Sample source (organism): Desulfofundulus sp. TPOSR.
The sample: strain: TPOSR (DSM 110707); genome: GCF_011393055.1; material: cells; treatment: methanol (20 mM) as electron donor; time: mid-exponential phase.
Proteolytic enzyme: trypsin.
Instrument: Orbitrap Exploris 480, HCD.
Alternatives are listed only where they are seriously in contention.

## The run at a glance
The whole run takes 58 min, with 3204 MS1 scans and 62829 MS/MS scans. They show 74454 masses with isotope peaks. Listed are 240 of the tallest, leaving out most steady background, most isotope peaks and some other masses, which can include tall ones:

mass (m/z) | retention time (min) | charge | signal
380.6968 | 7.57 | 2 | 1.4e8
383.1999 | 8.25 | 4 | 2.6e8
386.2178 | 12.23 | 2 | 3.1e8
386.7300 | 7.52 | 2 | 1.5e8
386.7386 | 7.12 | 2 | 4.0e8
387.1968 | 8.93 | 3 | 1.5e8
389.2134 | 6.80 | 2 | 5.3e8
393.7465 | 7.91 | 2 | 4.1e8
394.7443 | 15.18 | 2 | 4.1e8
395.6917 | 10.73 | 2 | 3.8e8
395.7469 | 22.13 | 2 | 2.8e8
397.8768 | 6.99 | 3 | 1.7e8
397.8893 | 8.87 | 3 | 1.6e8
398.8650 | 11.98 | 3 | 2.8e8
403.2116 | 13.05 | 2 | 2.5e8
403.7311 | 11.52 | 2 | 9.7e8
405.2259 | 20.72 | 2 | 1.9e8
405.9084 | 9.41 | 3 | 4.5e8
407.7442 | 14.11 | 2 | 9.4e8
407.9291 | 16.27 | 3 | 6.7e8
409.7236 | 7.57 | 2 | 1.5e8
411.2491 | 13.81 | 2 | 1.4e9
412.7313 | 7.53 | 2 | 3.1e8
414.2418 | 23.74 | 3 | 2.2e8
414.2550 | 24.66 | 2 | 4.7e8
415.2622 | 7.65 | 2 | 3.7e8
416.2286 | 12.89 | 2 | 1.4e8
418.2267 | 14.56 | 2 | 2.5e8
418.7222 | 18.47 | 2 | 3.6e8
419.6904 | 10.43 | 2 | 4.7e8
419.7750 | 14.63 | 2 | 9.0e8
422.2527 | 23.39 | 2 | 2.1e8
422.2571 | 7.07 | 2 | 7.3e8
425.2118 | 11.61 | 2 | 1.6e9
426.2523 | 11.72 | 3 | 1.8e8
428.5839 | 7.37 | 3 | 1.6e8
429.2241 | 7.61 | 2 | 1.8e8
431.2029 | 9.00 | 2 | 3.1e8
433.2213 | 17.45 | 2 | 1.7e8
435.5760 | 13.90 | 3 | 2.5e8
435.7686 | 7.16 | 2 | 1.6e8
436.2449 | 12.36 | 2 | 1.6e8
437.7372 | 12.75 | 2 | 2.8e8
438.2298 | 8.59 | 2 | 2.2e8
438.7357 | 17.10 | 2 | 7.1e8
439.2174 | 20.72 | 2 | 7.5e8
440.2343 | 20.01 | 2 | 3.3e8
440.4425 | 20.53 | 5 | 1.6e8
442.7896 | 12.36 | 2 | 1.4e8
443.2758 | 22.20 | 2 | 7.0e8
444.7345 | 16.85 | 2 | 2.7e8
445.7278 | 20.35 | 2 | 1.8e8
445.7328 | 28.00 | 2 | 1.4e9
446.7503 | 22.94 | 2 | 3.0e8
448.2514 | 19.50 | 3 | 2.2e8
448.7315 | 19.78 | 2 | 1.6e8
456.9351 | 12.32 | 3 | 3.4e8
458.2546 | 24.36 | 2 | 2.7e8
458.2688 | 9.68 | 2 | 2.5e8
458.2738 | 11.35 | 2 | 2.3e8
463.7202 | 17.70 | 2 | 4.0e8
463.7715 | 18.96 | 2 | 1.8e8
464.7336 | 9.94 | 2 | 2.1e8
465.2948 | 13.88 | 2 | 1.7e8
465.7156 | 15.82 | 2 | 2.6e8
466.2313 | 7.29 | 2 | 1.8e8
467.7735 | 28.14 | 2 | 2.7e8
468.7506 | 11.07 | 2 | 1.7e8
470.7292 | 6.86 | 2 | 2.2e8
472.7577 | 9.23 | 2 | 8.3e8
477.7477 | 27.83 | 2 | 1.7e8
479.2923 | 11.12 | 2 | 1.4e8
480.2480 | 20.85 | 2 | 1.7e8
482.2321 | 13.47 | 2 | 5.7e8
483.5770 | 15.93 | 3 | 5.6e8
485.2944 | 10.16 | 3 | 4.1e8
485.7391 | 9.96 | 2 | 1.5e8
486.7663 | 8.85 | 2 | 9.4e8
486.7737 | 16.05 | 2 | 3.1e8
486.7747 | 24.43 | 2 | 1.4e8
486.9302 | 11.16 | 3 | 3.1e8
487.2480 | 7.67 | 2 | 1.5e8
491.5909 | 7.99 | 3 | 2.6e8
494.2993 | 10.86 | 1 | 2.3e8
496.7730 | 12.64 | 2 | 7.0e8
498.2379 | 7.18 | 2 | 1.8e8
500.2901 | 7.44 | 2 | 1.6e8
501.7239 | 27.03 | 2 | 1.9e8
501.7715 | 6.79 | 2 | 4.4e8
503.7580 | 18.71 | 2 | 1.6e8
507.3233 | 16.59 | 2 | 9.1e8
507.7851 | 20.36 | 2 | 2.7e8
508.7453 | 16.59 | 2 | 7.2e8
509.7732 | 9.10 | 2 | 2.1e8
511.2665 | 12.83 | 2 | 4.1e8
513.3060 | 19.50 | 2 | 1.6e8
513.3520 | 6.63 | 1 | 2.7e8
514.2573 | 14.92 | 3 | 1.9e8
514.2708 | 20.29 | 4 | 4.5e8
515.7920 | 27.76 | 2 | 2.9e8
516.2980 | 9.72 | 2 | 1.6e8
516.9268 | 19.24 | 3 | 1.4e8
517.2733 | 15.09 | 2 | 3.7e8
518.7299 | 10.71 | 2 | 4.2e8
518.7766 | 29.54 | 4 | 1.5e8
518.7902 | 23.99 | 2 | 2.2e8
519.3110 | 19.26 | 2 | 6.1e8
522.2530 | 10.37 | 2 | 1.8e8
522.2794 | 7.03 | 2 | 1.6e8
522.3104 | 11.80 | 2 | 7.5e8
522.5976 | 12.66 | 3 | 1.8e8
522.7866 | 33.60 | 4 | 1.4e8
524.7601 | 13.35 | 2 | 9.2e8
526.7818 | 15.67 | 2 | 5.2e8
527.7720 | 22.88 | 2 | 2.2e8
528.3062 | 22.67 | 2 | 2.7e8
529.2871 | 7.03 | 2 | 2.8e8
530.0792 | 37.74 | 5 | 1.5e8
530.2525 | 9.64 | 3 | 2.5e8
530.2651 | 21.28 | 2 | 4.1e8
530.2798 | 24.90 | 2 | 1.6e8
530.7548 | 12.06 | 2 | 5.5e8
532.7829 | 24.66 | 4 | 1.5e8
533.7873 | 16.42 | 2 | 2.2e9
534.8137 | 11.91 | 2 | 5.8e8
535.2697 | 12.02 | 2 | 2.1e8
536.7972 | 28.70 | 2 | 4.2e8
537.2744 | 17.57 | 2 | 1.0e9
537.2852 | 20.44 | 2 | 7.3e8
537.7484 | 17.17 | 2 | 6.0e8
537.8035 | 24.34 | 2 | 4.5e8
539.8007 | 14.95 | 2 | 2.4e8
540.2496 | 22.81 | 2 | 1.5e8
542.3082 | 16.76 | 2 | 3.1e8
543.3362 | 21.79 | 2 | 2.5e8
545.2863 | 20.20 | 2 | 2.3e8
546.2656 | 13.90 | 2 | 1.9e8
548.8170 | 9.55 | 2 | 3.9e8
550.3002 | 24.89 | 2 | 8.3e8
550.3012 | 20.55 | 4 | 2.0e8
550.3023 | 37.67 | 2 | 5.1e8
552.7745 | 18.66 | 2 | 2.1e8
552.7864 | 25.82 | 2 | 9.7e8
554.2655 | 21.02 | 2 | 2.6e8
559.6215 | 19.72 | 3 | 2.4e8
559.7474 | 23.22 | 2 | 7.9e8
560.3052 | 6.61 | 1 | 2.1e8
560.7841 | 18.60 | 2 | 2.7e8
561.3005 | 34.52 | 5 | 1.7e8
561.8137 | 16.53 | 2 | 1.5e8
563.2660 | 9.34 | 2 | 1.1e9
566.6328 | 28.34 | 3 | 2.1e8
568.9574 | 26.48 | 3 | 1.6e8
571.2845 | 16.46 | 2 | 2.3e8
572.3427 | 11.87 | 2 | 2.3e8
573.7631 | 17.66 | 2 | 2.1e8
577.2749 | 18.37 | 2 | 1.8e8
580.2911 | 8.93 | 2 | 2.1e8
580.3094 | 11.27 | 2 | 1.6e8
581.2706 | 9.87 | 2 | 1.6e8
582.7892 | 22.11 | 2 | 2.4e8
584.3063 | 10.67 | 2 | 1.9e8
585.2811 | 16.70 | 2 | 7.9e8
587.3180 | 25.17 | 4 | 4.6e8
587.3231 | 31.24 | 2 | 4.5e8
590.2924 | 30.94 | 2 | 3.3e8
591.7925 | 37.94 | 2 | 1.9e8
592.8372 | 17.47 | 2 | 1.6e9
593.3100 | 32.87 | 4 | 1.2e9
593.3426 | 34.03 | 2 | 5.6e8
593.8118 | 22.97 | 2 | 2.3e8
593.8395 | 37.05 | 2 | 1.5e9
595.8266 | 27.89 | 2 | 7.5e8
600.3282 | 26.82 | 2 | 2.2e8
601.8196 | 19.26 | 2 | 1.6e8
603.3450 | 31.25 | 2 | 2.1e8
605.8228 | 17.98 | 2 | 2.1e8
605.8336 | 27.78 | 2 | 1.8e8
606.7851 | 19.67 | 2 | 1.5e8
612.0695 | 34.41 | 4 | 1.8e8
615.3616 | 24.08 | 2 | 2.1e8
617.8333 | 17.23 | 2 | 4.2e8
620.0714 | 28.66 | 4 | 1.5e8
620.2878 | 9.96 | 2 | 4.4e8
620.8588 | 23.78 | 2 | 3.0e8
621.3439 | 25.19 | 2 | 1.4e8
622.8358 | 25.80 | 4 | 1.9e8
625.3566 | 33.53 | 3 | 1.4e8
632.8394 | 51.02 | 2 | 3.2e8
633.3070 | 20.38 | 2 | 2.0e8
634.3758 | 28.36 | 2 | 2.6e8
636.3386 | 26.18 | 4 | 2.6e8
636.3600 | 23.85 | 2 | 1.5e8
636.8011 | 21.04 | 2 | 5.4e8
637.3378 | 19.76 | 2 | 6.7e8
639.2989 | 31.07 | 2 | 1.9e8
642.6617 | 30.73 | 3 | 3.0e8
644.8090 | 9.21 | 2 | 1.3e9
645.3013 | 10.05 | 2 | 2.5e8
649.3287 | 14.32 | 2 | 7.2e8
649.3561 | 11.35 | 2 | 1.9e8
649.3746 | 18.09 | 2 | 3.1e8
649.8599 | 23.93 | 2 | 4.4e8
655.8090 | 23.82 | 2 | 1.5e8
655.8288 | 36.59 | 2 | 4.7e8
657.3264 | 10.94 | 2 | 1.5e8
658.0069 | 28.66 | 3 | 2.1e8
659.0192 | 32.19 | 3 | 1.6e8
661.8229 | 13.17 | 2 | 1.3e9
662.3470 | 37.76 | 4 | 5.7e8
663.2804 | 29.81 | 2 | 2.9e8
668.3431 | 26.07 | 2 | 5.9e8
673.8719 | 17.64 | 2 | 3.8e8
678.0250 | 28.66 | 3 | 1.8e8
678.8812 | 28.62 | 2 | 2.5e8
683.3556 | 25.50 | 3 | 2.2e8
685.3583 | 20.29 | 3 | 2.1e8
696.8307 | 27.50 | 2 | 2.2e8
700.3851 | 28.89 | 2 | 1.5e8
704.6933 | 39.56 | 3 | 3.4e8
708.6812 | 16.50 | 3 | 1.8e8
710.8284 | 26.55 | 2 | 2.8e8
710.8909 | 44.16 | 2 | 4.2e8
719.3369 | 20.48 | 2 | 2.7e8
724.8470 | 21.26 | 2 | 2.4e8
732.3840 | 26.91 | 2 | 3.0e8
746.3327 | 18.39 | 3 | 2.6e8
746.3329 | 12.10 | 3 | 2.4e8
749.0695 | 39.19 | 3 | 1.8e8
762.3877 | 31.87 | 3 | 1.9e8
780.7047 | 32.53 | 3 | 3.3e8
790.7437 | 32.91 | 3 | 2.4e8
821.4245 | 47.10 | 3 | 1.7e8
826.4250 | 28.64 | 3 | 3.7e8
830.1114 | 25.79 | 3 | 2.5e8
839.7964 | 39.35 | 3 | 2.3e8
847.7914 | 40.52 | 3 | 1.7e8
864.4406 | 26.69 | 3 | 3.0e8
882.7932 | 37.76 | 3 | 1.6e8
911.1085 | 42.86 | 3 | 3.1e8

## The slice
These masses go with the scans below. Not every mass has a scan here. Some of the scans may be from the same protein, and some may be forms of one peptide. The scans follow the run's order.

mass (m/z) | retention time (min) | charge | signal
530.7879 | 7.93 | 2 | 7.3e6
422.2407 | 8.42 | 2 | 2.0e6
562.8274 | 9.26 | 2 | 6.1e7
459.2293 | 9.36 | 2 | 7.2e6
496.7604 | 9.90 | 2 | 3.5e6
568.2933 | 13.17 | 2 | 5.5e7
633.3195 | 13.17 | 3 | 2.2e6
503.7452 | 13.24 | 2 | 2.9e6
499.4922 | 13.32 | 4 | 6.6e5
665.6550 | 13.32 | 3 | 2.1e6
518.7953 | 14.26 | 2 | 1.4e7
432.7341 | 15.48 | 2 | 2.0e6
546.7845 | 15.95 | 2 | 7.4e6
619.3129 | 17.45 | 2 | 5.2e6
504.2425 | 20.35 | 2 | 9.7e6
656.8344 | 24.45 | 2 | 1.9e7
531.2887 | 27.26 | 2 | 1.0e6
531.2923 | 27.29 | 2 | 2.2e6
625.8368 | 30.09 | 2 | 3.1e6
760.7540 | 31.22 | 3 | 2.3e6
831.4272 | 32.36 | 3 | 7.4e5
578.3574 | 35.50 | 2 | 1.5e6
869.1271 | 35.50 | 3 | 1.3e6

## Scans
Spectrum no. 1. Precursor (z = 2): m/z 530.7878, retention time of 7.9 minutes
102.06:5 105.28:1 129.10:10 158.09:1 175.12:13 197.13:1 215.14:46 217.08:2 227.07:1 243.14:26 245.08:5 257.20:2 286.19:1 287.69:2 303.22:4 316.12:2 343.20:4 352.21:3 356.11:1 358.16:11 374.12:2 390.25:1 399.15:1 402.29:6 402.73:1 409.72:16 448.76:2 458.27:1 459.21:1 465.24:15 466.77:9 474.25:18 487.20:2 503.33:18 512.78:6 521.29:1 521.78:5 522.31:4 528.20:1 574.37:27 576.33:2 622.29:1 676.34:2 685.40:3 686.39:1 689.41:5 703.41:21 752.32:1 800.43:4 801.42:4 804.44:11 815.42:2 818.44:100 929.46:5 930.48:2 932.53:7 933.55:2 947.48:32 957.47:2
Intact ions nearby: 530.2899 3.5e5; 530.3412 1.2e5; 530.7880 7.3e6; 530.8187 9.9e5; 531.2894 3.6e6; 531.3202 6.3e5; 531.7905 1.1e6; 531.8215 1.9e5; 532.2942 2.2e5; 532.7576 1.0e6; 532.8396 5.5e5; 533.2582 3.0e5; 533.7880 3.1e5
Peptide: LEDEATVKR 99%
From: LexA repressor (lexA, A0A1M6BKH9, Desulfofundulus thermosubterraneus)
Matched peaks: 102.06 -> Imm-E | 158.09 -> y1-NH3+ | 175.12 -> y1+ | 215.14 -> a2+ | 217.08 -> int ED-CO | 227.07 -> int ED-H2O | 243.14 -> b2+ | 245.08 -> int ED | 286.19 -> y2-NH3+ | 287.69 -> y5++ | 303.22 -> y2+ | 316.12 -> int DEA | 343.20 -> y6-H2O++ | 352.21 -> y6++ | 356.11 -> int EDE-H2O | 358.16 -> b3+ | 374.12 -> int EDE | 402.29 -> y3+ | 409.72 -> y7++ | 459.21 -> a4+ | 465.24 -> y8-H2O++ | 474.25 -> y8++ | 487.20 -> b4+ | 503.33 -> y4+ | 521.78 -> p-H2O++ | 574.37 -> y5+ | 685.40 -> y6-H2O+ | 686.39 -> y6-NH3+ | 703.41 -> y6+ | 800.43 -> y7-H2O+ | 801.42 -> y7-NH3+ | 818.44 -> y7+ | 947.48 -> y8+

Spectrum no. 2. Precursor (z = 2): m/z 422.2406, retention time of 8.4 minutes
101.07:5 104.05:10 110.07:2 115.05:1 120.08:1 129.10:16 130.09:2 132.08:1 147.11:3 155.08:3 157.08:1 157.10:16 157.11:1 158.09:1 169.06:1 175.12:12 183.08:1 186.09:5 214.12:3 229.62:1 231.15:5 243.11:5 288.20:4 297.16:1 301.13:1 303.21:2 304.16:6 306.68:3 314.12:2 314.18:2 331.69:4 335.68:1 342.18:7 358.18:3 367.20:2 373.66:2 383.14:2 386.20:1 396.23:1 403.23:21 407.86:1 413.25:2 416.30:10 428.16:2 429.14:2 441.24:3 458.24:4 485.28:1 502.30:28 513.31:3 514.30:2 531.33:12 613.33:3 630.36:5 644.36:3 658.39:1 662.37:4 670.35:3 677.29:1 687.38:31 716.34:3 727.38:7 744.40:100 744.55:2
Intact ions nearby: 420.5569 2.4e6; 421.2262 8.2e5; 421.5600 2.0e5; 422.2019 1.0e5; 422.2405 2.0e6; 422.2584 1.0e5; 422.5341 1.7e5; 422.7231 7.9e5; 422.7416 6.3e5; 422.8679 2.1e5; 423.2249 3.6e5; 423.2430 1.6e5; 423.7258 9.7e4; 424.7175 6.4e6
Peptide: VGGQVVER 99%
From: NADH-quinone oxidoreductase subunit F (SAMN02745219_03254, A0A1M6LVU7, Desulfofundulus thermosubterraneus)
Matched peaks: 101.07 -> Imm-Q | 115.05 -> int GG | 129.10 -> a2+ | 157.10 -> b2+ | 158.09 -> y1-NH3+ | 175.12 -> y1+ | 186.09 -> int GQ | 214.12 -> b3+ | 243.11 -> int GGQ | 304.16 -> y2+ | 306.68 -> y5-H2O++ | 314.18 -> a4+ | 335.68 -> y6-NH3++ | 342.18 -> b4+ | 386.20 -> y3-NH3+ | 403.23 -> y3+ | 413.25 -> a5+ | 441.24 -> b5+ | 485.28 -> y4-NH3+ | 502.30 -> y4+ | 613.33 -> y5-NH3+ | 630.36 -> y5+ | 670.35 -> y6-NH3+ | 687.38 -> y6+ | 727.38 -> y7-NH3+ | 744.40 -> y7+

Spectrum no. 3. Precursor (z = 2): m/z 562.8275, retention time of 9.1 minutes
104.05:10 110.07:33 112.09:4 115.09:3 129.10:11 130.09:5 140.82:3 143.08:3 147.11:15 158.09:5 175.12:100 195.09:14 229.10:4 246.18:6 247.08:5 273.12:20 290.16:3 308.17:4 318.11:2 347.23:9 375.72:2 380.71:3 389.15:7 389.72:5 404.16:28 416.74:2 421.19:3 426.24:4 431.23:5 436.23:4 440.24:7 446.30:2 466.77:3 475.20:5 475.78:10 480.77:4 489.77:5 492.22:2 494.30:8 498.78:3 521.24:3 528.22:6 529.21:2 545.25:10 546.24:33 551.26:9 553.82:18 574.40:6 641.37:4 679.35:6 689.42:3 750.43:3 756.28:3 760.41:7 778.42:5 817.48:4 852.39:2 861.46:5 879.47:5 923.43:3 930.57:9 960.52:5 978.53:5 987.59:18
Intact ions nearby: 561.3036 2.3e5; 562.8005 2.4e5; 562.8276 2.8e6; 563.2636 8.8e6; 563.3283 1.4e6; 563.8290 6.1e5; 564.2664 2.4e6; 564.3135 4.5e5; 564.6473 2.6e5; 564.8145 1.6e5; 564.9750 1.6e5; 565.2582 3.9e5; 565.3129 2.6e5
Peptide: no confident match

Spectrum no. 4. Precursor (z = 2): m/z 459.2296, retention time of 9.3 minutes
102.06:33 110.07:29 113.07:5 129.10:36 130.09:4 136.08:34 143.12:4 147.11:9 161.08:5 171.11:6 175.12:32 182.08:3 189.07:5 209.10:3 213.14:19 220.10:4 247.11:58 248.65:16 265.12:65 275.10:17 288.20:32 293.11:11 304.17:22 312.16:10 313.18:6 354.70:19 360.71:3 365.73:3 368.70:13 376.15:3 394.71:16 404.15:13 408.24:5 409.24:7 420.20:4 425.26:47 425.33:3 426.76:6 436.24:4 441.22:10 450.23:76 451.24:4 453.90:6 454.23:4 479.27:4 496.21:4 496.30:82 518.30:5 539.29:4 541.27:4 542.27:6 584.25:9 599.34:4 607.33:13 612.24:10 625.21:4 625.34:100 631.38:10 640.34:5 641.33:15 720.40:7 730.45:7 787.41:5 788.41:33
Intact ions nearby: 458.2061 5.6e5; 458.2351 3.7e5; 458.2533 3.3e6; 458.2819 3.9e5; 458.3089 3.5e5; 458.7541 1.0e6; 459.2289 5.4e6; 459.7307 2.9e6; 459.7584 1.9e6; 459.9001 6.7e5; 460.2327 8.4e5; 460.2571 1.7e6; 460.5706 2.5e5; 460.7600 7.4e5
Peptide: EYEAHIR 99%
From: NADH-quinone oxidoreductase subunit F (SAMN02745219_03254, A0A1M6LVU7, Desulfofundulus thermosubterraneus)
Matched peaks: 102.06 -> a1+ | 110.07 -> Imm-H | 136.08 -> Imm-Y | 175.12 -> y1+ | 209.10 -> int AH | 248.65 -> y4++ | 265.12 -> a2+ | 275.10 -> b2-H2O+ | 288.20 -> y2+ | 293.11 -> b2+ | 304.17 -> y5-H2O++ | 313.18 -> y5++ | 394.71 -> y6++ | 404.15 -> b3-H2O+ | 408.24 -> y3-NH3+ | 425.26 -> y3+ | 450.23 -> p-H2O++ | 479.27 -> y4-NH3+ | 496.30 -> y4+ | 607.33 -> y5-H2O+ | 612.24 -> b5-H2O+ | 625.34 -> y5+ | 788.41 -> y6+

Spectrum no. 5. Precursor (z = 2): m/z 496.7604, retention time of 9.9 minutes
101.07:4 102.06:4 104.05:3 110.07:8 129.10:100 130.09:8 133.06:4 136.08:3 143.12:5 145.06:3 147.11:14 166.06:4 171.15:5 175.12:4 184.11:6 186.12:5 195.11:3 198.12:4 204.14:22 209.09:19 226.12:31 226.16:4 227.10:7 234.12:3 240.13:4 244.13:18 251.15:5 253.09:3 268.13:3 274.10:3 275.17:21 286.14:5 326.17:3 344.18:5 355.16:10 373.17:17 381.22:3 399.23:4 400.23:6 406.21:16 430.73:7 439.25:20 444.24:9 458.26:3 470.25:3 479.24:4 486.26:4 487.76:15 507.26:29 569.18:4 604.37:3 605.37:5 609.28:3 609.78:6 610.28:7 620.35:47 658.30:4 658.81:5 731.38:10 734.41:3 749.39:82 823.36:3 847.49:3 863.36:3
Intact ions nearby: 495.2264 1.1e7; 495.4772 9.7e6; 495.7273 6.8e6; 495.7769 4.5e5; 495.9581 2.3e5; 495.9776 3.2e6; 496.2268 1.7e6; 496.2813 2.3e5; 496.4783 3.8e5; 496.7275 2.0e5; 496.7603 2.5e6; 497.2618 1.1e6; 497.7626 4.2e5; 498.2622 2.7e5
Peptide: DKELTMAGK 99%
From: Uncharacterized protein, MTH1187 family (SAMN02745219_00095, A0A1M6ACI9, Desulfofundulus thermosubterraneus)
Matched peaks: 102.06 -> Imm-E | 104.05 -> Imm-M | 129.10 -> y1-H2O+ | 130.09 -> y1-NH3+ | 147.11 -> y1+ | 186.12 -> y2-H2O+ | 204.14 -> y2+ | 226.12 -> b2-H2O+ | 227.10 -> b2-NH3+ | 244.13 -> b2+ | 275.17 -> y3+ | 326.17 -> int ELT-H2O | 344.18 -> int ELT | 355.16 -> b3-H2O+ | 373.17 -> b3+ | 406.21 -> y4+ | 430.73 -> y8-NH3++ | 439.25 -> y8++ | 458.26 -> a4+ | 486.26 -> b4+ | 487.76 -> p-H2O++ | 507.26 -> y5+ | 620.35 -> y6+ | 731.38 -> y7-H2O+ | 749.39 -> y7+

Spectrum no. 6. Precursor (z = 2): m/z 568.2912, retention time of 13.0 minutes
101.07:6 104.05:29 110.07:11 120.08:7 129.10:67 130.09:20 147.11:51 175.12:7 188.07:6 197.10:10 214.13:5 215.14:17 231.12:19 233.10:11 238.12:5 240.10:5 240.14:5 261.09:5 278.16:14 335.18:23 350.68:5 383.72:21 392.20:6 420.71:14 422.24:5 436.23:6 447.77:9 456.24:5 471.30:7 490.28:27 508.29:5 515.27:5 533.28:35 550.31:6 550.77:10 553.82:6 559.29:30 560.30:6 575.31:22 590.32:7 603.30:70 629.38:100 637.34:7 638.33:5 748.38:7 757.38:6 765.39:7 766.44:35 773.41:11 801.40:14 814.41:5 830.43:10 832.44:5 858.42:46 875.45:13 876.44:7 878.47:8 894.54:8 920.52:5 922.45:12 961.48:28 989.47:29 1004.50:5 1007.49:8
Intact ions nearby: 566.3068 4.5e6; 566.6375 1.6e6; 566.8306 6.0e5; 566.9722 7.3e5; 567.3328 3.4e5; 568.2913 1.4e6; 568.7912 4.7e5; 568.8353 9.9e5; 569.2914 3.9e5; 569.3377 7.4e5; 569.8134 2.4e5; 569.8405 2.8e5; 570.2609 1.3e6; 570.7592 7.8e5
Peptide: GRGGAGFPTGMK 99%
From: NADH-quinone oxidoreductase subunit F (SAMN02745219_03254, A0A1M6LVU7, Desulfofundulus thermosubterraneus)
Matched peaks: 104.05 -> Imm-M | 120.08 -> Imm-F | 129.10 -> y1-H2O+ | 130.09 -> y1-NH3+ | 147.11 -> y1+ | 197.10 -> b2-NH3+ | 214.13 -> b2+ | 278.16 -> y2+ | 335.18 -> y3+ | 350.68 -> b8++ | 392.20 -> b9-H2O++ | 420.71 -> b10-H2O++ | 436.23 -> y4+ | 456.24 -> b6+ | 515.27 -> y5-H2O+ | 533.28 -> y5+ | 559.29 -> p-H2O++ | 575.31 -> a7+ | 603.30 -> b7+ | 773.41 -> a9+ | 801.40 -> b9+ | 830.43 -> a10+ | 858.42 -> b10+ | 922.45 -> y10+ | 961.48 -> a11+ | 989.47 -> b11+

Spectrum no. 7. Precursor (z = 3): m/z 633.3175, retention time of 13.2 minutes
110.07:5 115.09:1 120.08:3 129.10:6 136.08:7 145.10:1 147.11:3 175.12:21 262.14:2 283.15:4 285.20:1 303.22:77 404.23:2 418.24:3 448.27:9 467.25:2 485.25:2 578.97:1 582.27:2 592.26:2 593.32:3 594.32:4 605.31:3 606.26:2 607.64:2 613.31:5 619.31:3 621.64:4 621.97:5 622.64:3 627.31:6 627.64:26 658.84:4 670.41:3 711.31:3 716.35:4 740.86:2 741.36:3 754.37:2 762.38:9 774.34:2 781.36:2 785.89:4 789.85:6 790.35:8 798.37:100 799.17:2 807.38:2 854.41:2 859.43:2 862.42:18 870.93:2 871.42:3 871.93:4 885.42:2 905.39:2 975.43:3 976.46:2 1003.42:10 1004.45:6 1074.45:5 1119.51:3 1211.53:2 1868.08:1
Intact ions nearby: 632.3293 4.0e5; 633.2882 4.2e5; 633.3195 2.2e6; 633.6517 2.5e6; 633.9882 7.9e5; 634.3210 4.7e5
Peptide: YFRDEYEAHIRDKR 99%
From: NADH-quinone oxidoreductase subunit F (SAMN02745219_03254, A0A1M6LVU7, Desulfofundulus thermosubterraneus)
Matched peaks: 110.07 -> Imm-H | 120.08 -> Imm-F | 136.08 -> Imm-Y | 175.12 -> y1+ | 283.15 -> a2+ | 285.20 -> y2-H2O+ | 303.22 -> y2+ | 404.23 -> y6-NH3++ | 418.24 -> y3+ | 448.27 -> y7++ | 467.25 -> b3+ | 582.27 -> b4+ | 594.32 -> y9++ | 606.26 -> b9++ | 627.31 -> p-H2O+++ | 627.64 -> p-NH3+++ | 658.84 -> y10++ | 670.41 -> y5-NH3+ | 711.31 -> b5+ | 716.35 -> y11++ | 740.86 -> b11++ | 741.36 -> b11++ isotope | 785.89 -> y12-NH3++ | 789.85 -> b12-NH3++ | 790.35 -> b12-NH3++ isotope | 798.37 -> b12++ | 859.43 -> y13-NH3++ | 862.42 -> b13++ | 975.43 -> a7+ | 1003.42 -> b7+ | 1074.45 -> b8+

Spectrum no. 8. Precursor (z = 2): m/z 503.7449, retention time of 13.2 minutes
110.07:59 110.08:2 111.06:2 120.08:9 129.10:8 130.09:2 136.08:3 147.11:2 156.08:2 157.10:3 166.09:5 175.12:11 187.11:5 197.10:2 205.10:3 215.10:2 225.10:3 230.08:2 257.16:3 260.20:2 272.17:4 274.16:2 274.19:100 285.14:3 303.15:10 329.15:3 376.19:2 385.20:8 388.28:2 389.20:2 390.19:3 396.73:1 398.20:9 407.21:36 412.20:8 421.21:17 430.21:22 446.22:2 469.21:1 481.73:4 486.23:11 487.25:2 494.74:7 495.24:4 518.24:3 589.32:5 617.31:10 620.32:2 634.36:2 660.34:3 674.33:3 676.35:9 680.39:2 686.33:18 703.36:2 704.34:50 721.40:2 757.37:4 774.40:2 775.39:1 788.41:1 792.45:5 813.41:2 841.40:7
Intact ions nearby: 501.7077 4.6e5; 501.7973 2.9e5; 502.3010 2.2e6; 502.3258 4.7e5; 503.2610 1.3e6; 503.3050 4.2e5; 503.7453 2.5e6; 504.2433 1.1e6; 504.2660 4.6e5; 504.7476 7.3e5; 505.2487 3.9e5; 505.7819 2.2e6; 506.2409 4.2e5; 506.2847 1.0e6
Peptide: TMREVSHF 99%
From: DNA-binding transcriptional regulator, Lrp family (SAMN02745219_02826, A0A1M6KAD2, Desulfofundulus thermosubterraneus)
Matched peaks: 110.07 -> Imm-H | 120.08 -> Imm-F | 166.09 -> y1+ | 187.11 -> int VS | 197.10 -> int SH-CO | 205.10 -> a2+ | 225.10 -> int SH | 285.14 -> y2-H2O+ | 303.15 -> y2+ | 389.20 -> b3+ | 412.20 -> b7-H2O++ | 421.21 -> b7++ | 494.74 -> p-H2O++ | 518.24 -> b4+ | 617.31 -> b5+ | 676.35 -> a6+ | 686.33 -> b6-H2O+ | 704.34 -> b6+ | 757.37 -> y6-NH3+ | 774.40 -> y6+ | 813.41 -> a7+ | 841.40 -> b7+

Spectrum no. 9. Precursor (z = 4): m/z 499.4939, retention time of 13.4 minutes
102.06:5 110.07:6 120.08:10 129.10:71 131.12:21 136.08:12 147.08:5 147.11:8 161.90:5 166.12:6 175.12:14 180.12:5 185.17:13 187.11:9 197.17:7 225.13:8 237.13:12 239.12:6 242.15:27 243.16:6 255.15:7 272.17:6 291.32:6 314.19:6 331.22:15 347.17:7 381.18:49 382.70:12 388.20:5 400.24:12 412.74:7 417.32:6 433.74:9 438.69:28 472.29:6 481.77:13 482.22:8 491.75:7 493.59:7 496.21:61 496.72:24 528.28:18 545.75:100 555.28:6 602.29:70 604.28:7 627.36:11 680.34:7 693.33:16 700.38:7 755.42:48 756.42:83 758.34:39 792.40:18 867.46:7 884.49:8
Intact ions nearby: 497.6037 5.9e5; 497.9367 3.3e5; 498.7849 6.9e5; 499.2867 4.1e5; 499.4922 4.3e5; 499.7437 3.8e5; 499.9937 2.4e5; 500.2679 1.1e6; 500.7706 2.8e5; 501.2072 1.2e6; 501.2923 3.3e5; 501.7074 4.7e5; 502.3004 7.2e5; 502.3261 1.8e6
Peptide: TYKQDGVIVDDGEEDRR 99%
From: DNA-binding transcriptional regulator, Lrp family (SAMN02745219_02826, A0A1M6KAD2, Desulfofundulus thermosubterraneus)
Matched peaks: 102.06 -> Imm-E | 136.08 -> Imm-Y | 166.12 -> y2++ | 175.12 -> y1+ | 237.13 -> a2+ | 314.19 -> y2-NH3+ | 331.22 -> y2+ | 347.17 -> b6++ | 381.18 -> y6++ | 438.69 -> y7++ | 496.21 -> y8++ | 545.75 -> y9++ | 602.29 -> y10++ | 680.34 -> y12++ | 693.33 -> b6+ | 792.40 -> b7+

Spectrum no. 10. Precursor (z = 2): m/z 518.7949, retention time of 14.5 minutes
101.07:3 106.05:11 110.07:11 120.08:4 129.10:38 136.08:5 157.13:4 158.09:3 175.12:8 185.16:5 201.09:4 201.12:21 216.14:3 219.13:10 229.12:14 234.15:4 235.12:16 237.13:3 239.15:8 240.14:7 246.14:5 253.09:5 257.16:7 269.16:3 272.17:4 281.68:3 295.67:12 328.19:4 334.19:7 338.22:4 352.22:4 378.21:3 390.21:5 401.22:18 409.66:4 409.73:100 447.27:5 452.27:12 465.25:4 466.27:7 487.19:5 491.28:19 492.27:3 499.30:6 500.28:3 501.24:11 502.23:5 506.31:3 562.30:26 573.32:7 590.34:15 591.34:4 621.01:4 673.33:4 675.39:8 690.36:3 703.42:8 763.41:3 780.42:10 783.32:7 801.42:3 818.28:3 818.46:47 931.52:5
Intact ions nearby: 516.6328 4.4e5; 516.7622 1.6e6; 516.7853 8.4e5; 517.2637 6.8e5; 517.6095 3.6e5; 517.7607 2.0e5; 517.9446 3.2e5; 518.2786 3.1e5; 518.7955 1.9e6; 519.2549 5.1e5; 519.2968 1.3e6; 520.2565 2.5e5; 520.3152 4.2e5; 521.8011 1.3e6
Peptide: KQPHVIDIS 99%
From: NADH-quinone oxidoreductase subunit F (SAMN02745219_03254, A0A1M6LVU7, Desulfofundulus thermosubterraneus)
Matched peaks: 101.07 -> Imm-Q | 106.05 -> y1+ | 110.07 -> Imm-H | 201.12 -> y2-H2O+ | 219.13 -> y2+ | 229.12 -> int ID | 235.12 -> int PH | 237.13 -> b4-H2O++ | 239.15 -> b2-H2O+ | 240.14 -> b2-NH3+ | 246.14 -> b4++ | 257.16 -> b2+ | 295.67 -> b5++ | 328.19 -> int VID | 334.19 -> int PHV | 352.22 -> b6++ | 401.22 -> b7-NH3++ | 409.73 -> b7++ | 447.27 -> int PHVI | 465.25 -> int HVID | 466.27 -> b8++ | 491.28 -> b4+ | 562.30 -> int PHVID | 573.32 -> b5-NH3+ | 590.34 -> b5+ | 675.39 -> int PHVIDI | 703.42 -> b6+ | 780.42 -> y7+ | 801.42 -> b7-NH3+ | 818.46 -> b7+ | 931.52 -> b8+

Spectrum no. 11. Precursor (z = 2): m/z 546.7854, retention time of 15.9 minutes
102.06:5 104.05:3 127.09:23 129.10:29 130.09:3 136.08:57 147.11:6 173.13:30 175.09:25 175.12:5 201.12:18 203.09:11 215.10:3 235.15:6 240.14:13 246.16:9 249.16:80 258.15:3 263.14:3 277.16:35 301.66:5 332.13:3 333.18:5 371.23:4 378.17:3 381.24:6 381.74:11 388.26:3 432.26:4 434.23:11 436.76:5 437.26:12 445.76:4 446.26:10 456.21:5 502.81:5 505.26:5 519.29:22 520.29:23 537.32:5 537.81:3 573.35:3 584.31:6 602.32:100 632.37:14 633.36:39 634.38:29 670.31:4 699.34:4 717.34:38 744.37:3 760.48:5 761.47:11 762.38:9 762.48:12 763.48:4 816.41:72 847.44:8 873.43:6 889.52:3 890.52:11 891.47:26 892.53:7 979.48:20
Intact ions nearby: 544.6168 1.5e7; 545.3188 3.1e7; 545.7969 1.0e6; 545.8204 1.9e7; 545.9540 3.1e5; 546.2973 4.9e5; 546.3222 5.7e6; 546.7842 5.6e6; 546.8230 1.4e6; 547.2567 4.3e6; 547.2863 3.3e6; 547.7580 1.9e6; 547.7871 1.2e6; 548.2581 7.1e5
Peptide: LYVDPATGEK 99%
From: NADH-quinone oxidoreductase subunit F (SAMN02745219_03254, A0A1M6LVU7, Desulfofundulus thermosubterraneus)
Matched peaks: 102.06 -> Imm-E | 129.10 -> y1-H2O+ | 130.09 -> y1-NH3+ | 136.08 -> Imm-Y | 147.11 -> y1+ | 215.10 -> int VD | 235.15 -> int YV-CO | 249.16 -> a2+ | 258.15 -> y2-H2O+ | 263.14 -> int YV | 277.16 -> b2+ | 301.66 -> y6++ | 333.18 -> y3+ | 378.17 -> int YVD | 434.23 -> y4+ | 456.21 -> int PATGE | 505.26 -> y5+ | 584.31 -> y6-H2O+ | 602.32 -> y6+ | 717.34 -> y7+ | 816.41 -> y8+ | 979.48 -> y9+

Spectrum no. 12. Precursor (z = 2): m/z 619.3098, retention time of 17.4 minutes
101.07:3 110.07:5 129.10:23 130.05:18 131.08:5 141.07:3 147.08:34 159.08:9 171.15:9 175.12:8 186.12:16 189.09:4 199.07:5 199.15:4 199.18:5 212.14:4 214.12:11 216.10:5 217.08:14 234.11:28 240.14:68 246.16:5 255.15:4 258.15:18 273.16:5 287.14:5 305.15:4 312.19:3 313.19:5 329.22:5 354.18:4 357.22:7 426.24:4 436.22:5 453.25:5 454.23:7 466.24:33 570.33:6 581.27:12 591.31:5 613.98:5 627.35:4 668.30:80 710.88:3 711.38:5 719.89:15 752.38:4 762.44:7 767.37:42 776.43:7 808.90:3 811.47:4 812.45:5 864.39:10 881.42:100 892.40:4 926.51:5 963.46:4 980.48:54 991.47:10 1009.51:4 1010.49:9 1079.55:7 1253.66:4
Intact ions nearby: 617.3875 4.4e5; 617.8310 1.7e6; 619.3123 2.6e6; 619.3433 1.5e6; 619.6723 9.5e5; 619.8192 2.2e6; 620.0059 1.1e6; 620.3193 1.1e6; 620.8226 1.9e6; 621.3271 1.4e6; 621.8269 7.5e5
Peptide: GTVVNVSDGYAR 90%
From: Large ribosomal subunit protein bL9 (rplI, A0A1M6D412, Desulfofundulus thermosubterraneus)
Matched peaks: 131.08 -> a2+ | 141.07 -> b2-H2O+ | 159.08 -> b2+ | 171.15 -> int VV-CO | 175.12 -> y1+ | 186.12 -> int VN-CO | 199.15 -> int VV | 214.12 -> int VN | 240.14 -> b3-H2O+ | 246.16 -> y2+ | 258.15 -> b3+ | 313.19 -> int VVN | 329.22 -> a4+ | 357.22 -> b4+ | 453.25 -> b5-H2O+ | 454.23 -> b5-NH3+ | 466.24 -> y4+ | 570.33 -> b6+ | 581.27 -> y5+ | 668.30 -> y6+ | 767.37 -> y7+ | 864.39 -> y8-NH3+ | 881.42 -> y8+ | 963.46 -> y9-NH3+ | 980.48 -> y9+ | 1079.55 -> y10+

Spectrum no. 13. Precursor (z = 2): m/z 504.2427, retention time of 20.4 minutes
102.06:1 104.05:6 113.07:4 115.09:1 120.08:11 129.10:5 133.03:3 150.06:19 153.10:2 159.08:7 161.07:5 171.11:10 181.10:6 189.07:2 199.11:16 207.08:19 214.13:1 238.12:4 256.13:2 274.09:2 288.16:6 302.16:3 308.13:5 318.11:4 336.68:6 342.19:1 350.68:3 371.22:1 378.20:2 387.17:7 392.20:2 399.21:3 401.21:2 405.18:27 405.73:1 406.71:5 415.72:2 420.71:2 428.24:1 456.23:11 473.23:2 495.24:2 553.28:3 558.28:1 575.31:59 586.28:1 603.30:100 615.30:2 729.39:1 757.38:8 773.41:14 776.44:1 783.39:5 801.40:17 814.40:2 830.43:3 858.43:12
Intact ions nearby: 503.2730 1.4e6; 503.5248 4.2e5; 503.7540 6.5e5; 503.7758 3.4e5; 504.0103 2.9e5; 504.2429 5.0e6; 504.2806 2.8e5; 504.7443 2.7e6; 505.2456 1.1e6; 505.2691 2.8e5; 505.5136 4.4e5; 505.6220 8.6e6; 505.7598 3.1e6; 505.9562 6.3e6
Against scan 6, the neutral mass is about 128.10 Da lighter. Recurring here: scan 6's b2+, b6+, b7+, b8++, b9+ and b10+. Shifted by that mass: that scan's y2+ to 150.06 (y1+ here), y3+ to 207.08 (y2+ here), y4+ to 308.13 (y3+ here), y5+ to 405.18 (y4+ here).
Peptide: GRGGAGFPTGM 99%
From: NADH-quinone oxidoreductase subunit F (SAMN02745219_03254, A0A1M6LVU7, Desulfofundulus thermosubterraneus)
Matched peaks: 104.05 -> Imm-M | 120.08 -> Imm-F | 150.06 -> y1+ | 159.08 -> int TG | 171.11 -> int PT-CO | 181.10 -> int PT-H2O | 189.07 -> y2-H2O+ | 199.11 -> int PT | 207.08 -> y2+ | 214.13 -> b2+ | 238.12 -> int PTG-H2O | 256.13 -> int PTG | 302.16 -> b7++ | 308.13 -> y3+ | 342.19 -> int RGGA | 350.68 -> b8++ | 371.22 -> a5+ | 387.17 -> y4-H2O+ | 392.20 -> b9-H2O++ | 399.21 -> b5+ | 401.21 -> b9++ | 405.18 -> y4+ | 420.71 -> b10-H2O++ | 428.24 -> a6+ | 456.23 -> b6+ | 495.24 -> p-H2O++ | 575.31 -> a7+ | 586.28 -> b7-NH3+ | 603.30 -> b7+ | 773.41 -> a9+ | 783.39 -> b9-H2O+ | 801.40 -> b9+ | 830.43 -> a10+ | 858.43 -> b10+

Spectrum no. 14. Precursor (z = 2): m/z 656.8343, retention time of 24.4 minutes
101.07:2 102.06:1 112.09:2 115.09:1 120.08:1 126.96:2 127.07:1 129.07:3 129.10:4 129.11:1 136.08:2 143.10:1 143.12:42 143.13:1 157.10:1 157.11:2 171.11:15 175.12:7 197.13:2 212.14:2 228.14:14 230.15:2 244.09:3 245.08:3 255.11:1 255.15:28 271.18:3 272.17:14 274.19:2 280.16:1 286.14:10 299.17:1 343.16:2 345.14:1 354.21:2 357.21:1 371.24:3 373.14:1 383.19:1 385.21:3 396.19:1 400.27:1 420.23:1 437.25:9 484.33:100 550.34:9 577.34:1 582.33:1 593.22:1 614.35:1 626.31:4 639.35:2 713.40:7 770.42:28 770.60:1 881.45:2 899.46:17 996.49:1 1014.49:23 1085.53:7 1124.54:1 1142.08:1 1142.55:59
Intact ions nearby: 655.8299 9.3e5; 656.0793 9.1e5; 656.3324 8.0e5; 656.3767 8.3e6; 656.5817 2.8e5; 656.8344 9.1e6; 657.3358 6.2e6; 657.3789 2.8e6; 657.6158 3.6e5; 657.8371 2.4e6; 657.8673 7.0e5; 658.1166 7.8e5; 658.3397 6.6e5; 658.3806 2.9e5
Peptide: AVGADEGYIYVR 99%
From: NADH-quinone oxidoreductase subunit F (SAMN02745219_03254, A0A1M6LVU7, Desulfofundulus thermosubterraneus)
Matched peaks: 101.07 -> int GA-CO | 102.06 -> Imm-E | 112.09 -> Imm-R-NH3 | 129.07 -> int GA | 129.10 -> int VG-CO | 129.11 -> Imm-R | 136.08 -> Imm-Y | 143.12 -> a2+ | 157.10 -> int VG | 157.11 -> y1-H2O+ | 171.11 -> b2+ | 175.12 -> y1+ | 228.14 -> b3+ | 244.09 -> int GAD | 245.08 -> int DE | 271.18 -> a4+ | 274.19 -> y2+ | 299.17 -> b4+ | 343.16 -> int VGAD | 373.14 -> int GADE | 396.19 -> b5-H2O+ | 420.23 -> y3-NH3+ | 437.25 -> y3+ | 550.34 -> y4+ | 713.40 -> y5+ | 770.42 -> y6+ | 881.45 -> y7-H2O+ | 899.46 -> y7+ | 1014.49 -> y8+ | 1085.53 -> y9+ | 1124.54 -> y10-H2O+ | 1142.55 -> y10+

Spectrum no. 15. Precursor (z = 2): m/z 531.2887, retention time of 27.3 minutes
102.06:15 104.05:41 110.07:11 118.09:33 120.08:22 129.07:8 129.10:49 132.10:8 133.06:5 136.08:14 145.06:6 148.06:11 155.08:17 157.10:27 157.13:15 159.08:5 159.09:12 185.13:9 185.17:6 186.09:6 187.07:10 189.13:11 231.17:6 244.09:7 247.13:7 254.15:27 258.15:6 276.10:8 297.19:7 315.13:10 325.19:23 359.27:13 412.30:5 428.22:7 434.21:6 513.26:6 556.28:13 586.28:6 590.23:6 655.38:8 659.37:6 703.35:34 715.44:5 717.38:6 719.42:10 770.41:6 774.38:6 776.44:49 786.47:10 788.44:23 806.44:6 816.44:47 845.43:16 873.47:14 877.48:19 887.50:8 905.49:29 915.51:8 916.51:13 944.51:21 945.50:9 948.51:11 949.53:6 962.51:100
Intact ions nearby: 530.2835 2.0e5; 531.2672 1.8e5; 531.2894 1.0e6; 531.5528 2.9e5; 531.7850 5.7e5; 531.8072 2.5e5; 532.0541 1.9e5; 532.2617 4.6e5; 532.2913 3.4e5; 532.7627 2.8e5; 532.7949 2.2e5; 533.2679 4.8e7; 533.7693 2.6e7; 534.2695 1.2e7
Peptide: VGEGGRLFGAV 90%
From: Large ribosomal subunit protein bL9 (rplI, A0A1M6D412, Desulfofundulus thermosubterraneus)
Matched peaks: 102.06 -> Imm-E | 118.09 -> y1+ | 120.08 -> Imm-F | 129.07 -> int GA | 129.10 -> a2+ | 157.10 -> b2+ | 159.08 -> int GE-CO | 187.07 -> int GE | 189.13 -> y2+ | 244.09 -> int GEG | 258.15 -> a3+ | 556.28 -> b6+ | 719.42 -> y7+ | 776.44 -> y8+ | 816.44 -> b8+ | 873.47 -> b9+ | 905.49 -> y9+ | 916.51 -> a10+ | 944.51 -> b10+ | 945.50 -> y10-NH3+ | 962.51 -> y10+

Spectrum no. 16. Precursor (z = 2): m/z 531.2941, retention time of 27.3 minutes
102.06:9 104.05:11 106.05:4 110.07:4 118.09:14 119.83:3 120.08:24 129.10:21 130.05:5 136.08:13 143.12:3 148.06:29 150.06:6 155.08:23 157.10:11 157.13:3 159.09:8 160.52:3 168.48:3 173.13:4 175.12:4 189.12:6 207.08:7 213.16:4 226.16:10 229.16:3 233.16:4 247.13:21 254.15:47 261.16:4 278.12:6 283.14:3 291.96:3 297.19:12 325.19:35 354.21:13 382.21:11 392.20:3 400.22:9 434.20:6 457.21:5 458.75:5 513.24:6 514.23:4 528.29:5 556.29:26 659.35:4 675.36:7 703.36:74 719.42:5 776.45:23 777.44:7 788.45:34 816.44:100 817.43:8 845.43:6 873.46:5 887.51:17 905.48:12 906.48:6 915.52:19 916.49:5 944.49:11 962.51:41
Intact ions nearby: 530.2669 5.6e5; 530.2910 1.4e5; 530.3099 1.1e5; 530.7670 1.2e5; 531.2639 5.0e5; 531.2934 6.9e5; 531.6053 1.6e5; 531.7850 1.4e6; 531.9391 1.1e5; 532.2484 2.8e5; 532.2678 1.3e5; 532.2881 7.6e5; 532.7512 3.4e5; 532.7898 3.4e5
The same precursor as scan 15 and at about the same time. The peaks in common include scan 15's b9+, b10+, y1+, y2+, y7+, y8+, y9+ and y10+.
Peptide: VGEGGRLFGAV 99%
From: Large ribosomal subunit protein bL9 (rplI, A0A1M6D412, Desulfofundulus thermosubterraneus)
Matched peaks: 102.06 -> Imm-E | 118.09 -> y1+ | 120.08 -> Imm-F | 129.10 -> a2+ | 157.10 -> b2+ | 189.12 -> y2+ | 400.22 -> b8-NH3++ | 528.29 -> a6+ | 556.29 -> b6+ | 719.42 -> y7+ | 776.45 -> y8+ | 788.45 -> a8+ | 816.44 -> b8+ | 873.46 -> b9+ | 905.48 -> y9+ | 944.49 -> b10+ | 962.51 -> y10+

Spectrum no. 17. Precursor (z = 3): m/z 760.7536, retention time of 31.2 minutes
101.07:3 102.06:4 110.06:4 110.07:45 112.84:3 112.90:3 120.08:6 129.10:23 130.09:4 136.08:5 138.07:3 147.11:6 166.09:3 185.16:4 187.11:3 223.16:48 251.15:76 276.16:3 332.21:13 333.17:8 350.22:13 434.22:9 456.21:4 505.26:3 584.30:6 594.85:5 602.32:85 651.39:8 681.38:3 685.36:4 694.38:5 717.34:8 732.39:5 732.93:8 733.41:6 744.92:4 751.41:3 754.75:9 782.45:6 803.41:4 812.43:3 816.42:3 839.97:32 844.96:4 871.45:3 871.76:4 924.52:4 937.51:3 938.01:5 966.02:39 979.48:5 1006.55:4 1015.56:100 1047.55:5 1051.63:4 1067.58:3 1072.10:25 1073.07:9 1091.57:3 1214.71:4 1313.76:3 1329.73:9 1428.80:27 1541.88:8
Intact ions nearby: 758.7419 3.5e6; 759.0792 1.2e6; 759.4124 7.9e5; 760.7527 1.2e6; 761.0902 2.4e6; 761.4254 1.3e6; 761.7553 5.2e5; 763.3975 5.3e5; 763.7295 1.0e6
Relative to scan 11, this peptide measures about 1187.68 Da heavier. The peaks in common include scan 11's y1+, y3+, y4+, y5+, y6+, y7+, y8+ and y9+.
Peptide: HLVGGQVVERLLYVDPATGEK 99%
From: NADH-quinone oxidoreductase subunit F (SAMN02745219_03254, A0A1M6LVU7, Desulfofundulus thermosubterraneus)
Matched peaks: 101.07 -> Imm-Q | 102.06 -> Imm-E | 110.07 -> Imm-H | 129.10 -> y1-H2O+ | 130.09 -> y1-NH3+ | 136.08 -> Imm-Y | 147.11 -> y1+ | 223.16 -> a2+ | 251.15 -> b2+ | 276.16 -> y2+ | 332.21 -> b3-H2O+ | 333.17 -> y3+ | 350.22 -> b3+ | 434.22 -> y4+ | 456.21 -> int PATGE | 505.26 -> y5+ | 584.30 -> y6-H2O+ | 594.85 -> b11++ | 602.32 -> y6+ | 651.39 -> b12++ | 681.38 -> y12++ | 717.34 -> y7+ | 732.93 -> b13++ | 754.75 -> p-H2O+++ | 782.45 -> b14++ | 816.42 -> y8+ | 839.97 -> b15++ | 844.96 -> y15++ | 937.51 -> y17++ | 938.01 -> y17++ isotope | 966.02 -> y18++ | 979.48 -> y9+ | 1006.55 -> y19-H2O++ | 1015.56 -> y19++ | 1067.58 -> b20++ | 1072.10 -> y20++

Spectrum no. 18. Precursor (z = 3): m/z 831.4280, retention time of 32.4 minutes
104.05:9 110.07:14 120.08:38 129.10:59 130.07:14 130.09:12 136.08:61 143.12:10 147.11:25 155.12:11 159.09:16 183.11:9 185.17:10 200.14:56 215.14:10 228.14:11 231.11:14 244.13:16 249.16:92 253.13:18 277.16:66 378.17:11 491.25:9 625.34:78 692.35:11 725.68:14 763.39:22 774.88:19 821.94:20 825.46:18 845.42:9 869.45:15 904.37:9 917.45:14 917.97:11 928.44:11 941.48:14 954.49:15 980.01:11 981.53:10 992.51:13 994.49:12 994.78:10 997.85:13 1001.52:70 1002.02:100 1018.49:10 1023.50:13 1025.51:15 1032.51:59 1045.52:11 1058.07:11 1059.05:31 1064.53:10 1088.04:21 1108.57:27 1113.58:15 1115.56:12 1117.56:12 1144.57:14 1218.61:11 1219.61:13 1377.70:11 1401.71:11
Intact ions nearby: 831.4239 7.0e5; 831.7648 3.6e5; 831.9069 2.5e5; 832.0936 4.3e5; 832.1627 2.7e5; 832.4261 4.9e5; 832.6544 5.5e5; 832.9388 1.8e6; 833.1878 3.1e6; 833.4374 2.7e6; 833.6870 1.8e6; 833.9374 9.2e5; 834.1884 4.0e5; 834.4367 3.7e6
Relative to scan 11, this peptide measures about 1399.71 Da heavier. Recurring here: that scan's b2+ and y1+. Moved by the same mass, divided by the ion's charge: scan 11's y6++ to 1001.52 (y18++ here).
Peptide: LYVDPATGEKSLTYETVPFYAK 90%
From: NADH-quinone oxidoreductase subunit F (SAMN02745219_03254, A0A1M6LVU7, Desulfofundulus thermosubterraneus)
Matched peaks: 120.08 -> Imm-F | 129.10 -> y1-H2O+ | 130.09 -> y1-NH3+ | 136.08 -> Imm-Y | 147.11 -> y1+ | 200.14 -> y2-H2O+ | 215.14 -> int LT | 249.16 -> a2+ | 277.16 -> b2+ | 378.17 -> int YVD | 491.25 -> b4+ | 625.34 -> y5+ | 825.46 -> y7+ | 928.44 -> b9-H2O+ | 954.49 -> y8+ | 992.51 -> y18-H2O++ | 1001.52 -> y18++ | 1002.02 -> y18++ isotope | 1108.57 -> y20++ | 1117.56 -> y9+ | 1144.57 -> b11-NH3+ | 1218.61 -> y10+ | 1219.61 -> y10+ isotope | 1401.71 -> y12-NH3+

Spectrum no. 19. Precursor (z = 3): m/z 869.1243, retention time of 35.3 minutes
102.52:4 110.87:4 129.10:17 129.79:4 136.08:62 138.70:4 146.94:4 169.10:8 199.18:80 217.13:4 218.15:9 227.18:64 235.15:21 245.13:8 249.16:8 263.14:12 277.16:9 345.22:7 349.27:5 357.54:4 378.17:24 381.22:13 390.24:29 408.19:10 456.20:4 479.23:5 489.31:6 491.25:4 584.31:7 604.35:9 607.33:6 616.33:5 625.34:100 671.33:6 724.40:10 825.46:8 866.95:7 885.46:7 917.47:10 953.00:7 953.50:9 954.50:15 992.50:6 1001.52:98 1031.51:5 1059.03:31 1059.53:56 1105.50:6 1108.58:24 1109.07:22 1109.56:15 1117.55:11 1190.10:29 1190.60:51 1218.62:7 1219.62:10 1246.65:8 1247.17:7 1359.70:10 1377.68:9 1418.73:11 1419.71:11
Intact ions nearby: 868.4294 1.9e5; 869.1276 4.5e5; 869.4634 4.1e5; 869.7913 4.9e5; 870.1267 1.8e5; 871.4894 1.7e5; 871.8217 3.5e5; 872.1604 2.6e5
Relative to scan 18, the neutral mass is about 113.09 Da heavier. The peaks in common include that scan's y5+, y7+, y8+, y9+, y10+, y18++ and y20++. Moved by the same mass: that scan's b2+ to 390.24 (b3+ here), b4+ to 604.35 (b5+ here).
Peptide: LLYVDPATGEKSLTYETVPFYAK 99%
From: NADH-quinone oxidoreductase subunit F (SAMN02745219_03254, A0A1M6LVU7, Desulfofundulus thermosubterraneus)
Matched peaks: 129.10 -> y1-H2O+ | 136.08 -> Imm-Y | 169.10 -> int PA | 199.18 -> a2+ | 217.13 -> int PF-CO | 218.15 -> y2+ | 227.18 -> b2+ | 235.15 -> int YV-CO | 245.13 -> int PF | 249.16 -> int LY-CO | 263.14 -> int YV | 277.16 -> int LY | 378.17 -> int YVD | 381.22 -> y3+ | 390.24 -> b3+ | 408.19 -> int PFY | 479.23 -> int PFYA | 489.31 -> b4+ | 491.25 -> int LYVD | 584.31 -> int PATGEK | 604.35 -> b5+ | 625.34 -> y5+ | 724.40 -> y6+ | 825.46 -> y7+ | 866.95 -> y15++ | 917.47 -> y16++ | 953.00 -> y17++ | 953.50 -> y17++ isotope | 954.50 -> y8+ | 992.50 -> y18-H2O++ | 1001.52 -> y18++ | 1059.03 -> y19++ | 1059.53 -> b10+ | 1108.58 -> y20++ | 1117.55 -> y9+ | 1190.10 -> y21++ | 1190.60 -> y21++ isotope | 1218.62 -> y10+ | 1219.62 -> y10+ isotope | 1246.65 -> y22++ | 1418.73 -> y12+

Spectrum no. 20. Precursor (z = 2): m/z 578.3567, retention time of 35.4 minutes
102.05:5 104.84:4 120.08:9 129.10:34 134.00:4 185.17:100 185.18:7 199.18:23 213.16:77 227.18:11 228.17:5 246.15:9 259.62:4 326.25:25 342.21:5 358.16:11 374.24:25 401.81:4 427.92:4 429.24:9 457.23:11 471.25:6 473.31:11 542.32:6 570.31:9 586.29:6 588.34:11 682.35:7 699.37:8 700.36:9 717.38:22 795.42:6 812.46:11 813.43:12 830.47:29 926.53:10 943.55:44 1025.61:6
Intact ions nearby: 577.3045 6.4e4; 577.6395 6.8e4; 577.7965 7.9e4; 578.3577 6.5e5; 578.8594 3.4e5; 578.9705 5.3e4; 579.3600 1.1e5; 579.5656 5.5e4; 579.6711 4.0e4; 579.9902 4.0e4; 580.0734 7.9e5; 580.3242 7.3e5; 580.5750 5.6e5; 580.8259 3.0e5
Peptide: VILLEDVKNL 99%
From: Large ribosomal subunit protein bL9 (rplI, A0A1M6D412, Desulfofundulus thermosubterraneus)
Matched peaks: 102.05 -> Imm-E | 185.17 -> a2+ | 199.18 -> int IL-CO | 213.16 -> b2+ | 227.18 -> int IL | 228.17 -> int VK | 246.15 -> y2+ | 326.25 -> b3+ | 358.16 -> int LED | 374.24 -> y3+ | 457.23 -> int LEDV | 473.31 -> y4+ | 588.34 -> y5+ | 699.37 -> y6-H2O+ | 700.36 -> y6-NH3+ | 717.38 -> y6+ | 812.46 -> y7-H2O+ | 813.43 -> y7-NH3+ | 830.47 -> y7+ | 926.53 -> y8-NH3+ | 943.55 -> y8+

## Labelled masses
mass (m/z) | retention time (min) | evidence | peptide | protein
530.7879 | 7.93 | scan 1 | LEDEATVKR | lexA
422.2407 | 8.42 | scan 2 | VGGQVVER | NADH-quinone oxidoreductase subunit F (A0A1M6LVU7)
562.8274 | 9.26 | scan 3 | unlabelled | -
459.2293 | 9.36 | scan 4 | EYEAHIR | NADH-quinone oxidoreductase subunit F (A0A1M6LVU7)
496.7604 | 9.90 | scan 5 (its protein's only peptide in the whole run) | DKELTMAGK | Uncharacterized protein, MTH1187 family (A0A1M6ACI9) (rests on one peptide)
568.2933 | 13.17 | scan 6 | GRGGAGFPTGMK | NADH-quinone oxidoreductase subunit F (A0A1M6LVU7)
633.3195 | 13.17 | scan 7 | YFRDEYEAHIRDKR | NADH-quinone oxidoreductase subunit F (A0A1M6LVU7)
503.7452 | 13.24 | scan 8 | TMREVSHF | DNA-binding transcriptional regulator, Lrp family (A0A1M6KAD2)
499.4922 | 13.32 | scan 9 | TYKQDGVIVDDGEEDRR | DNA-binding transcriptional regulator, Lrp family (A0A1M6KAD2)
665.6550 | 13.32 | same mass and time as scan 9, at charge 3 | TYKQDGVIVDDGEEDRR | DNA-binding transcriptional regulator, Lrp family (A0A1M6KAD2)
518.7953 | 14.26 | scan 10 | KQPHVIDIS | NADH-quinone oxidoreductase subunit F (A0A1M6LVU7)
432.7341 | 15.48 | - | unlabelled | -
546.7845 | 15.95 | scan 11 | LYVDPATGEK | NADH-quinone oxidoreductase subunit F (A0A1M6LVU7)
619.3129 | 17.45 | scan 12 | GTVVNVSDGYAR | rplI
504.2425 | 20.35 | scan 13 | GRGGAGFPTGM | NADH-quinone oxidoreductase subunit F (A0A1M6LVU7)
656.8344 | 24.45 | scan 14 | AVGADEGYIYVR | NADH-quinone oxidoreductase subunit F (A0A1M6LVU7)
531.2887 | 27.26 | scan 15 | VGEGGRLFGAV | rplI
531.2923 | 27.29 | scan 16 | VGEGGRLFGAV | rplI
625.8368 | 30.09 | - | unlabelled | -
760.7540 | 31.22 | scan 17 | HLVGGQVVERLLYVDPATGEK | NADH-quinone oxidoreductase subunit F (A0A1M6LVU7)
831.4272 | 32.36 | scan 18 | LYVDPATGEKSLTYETVPFYAK | NADH-quinone oxidoreductase subunit F (A0A1M6LVU7)
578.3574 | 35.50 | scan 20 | VILLEDVKNL | rplI
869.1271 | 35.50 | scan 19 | LLYVDPATGEKSLTYETVPFYAK | NADH-quinone oxidoreductase subunit F (A0A1M6LVU7)

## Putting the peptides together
- Scans 2, 4, 6, 7, 10, 11, 13, 14, 17, 18 and 19: 11 peptides of NADH-quinone oxidoreductase subunit F (SAMN02745219_03254, A0A1M6LVU7, Desulfofundulus thermosubterraneus). These scans cover residues 135-167, 219-230, 279-290, 570-583 and 622-630 of its 650 residues.
- Scans 8 and 9: 2 peptides of DNA-binding transcriptional regulator, Lrp family (SAMN02745219_02826, A0A1M6KAD2, Desulfofundulus thermosubterraneus). These scans cover residues 111-118 and 140-156 of its 161 residues.
- Scans 12, 15, 16 and 20: 3 peptides of Large ribosomal subunit protein bL9 (rplI, A0A1M6D412, Desulfofundulus thermosubterraneus). These scans cover residues 3-12, 16-27 and 83-93 of its 149 residues.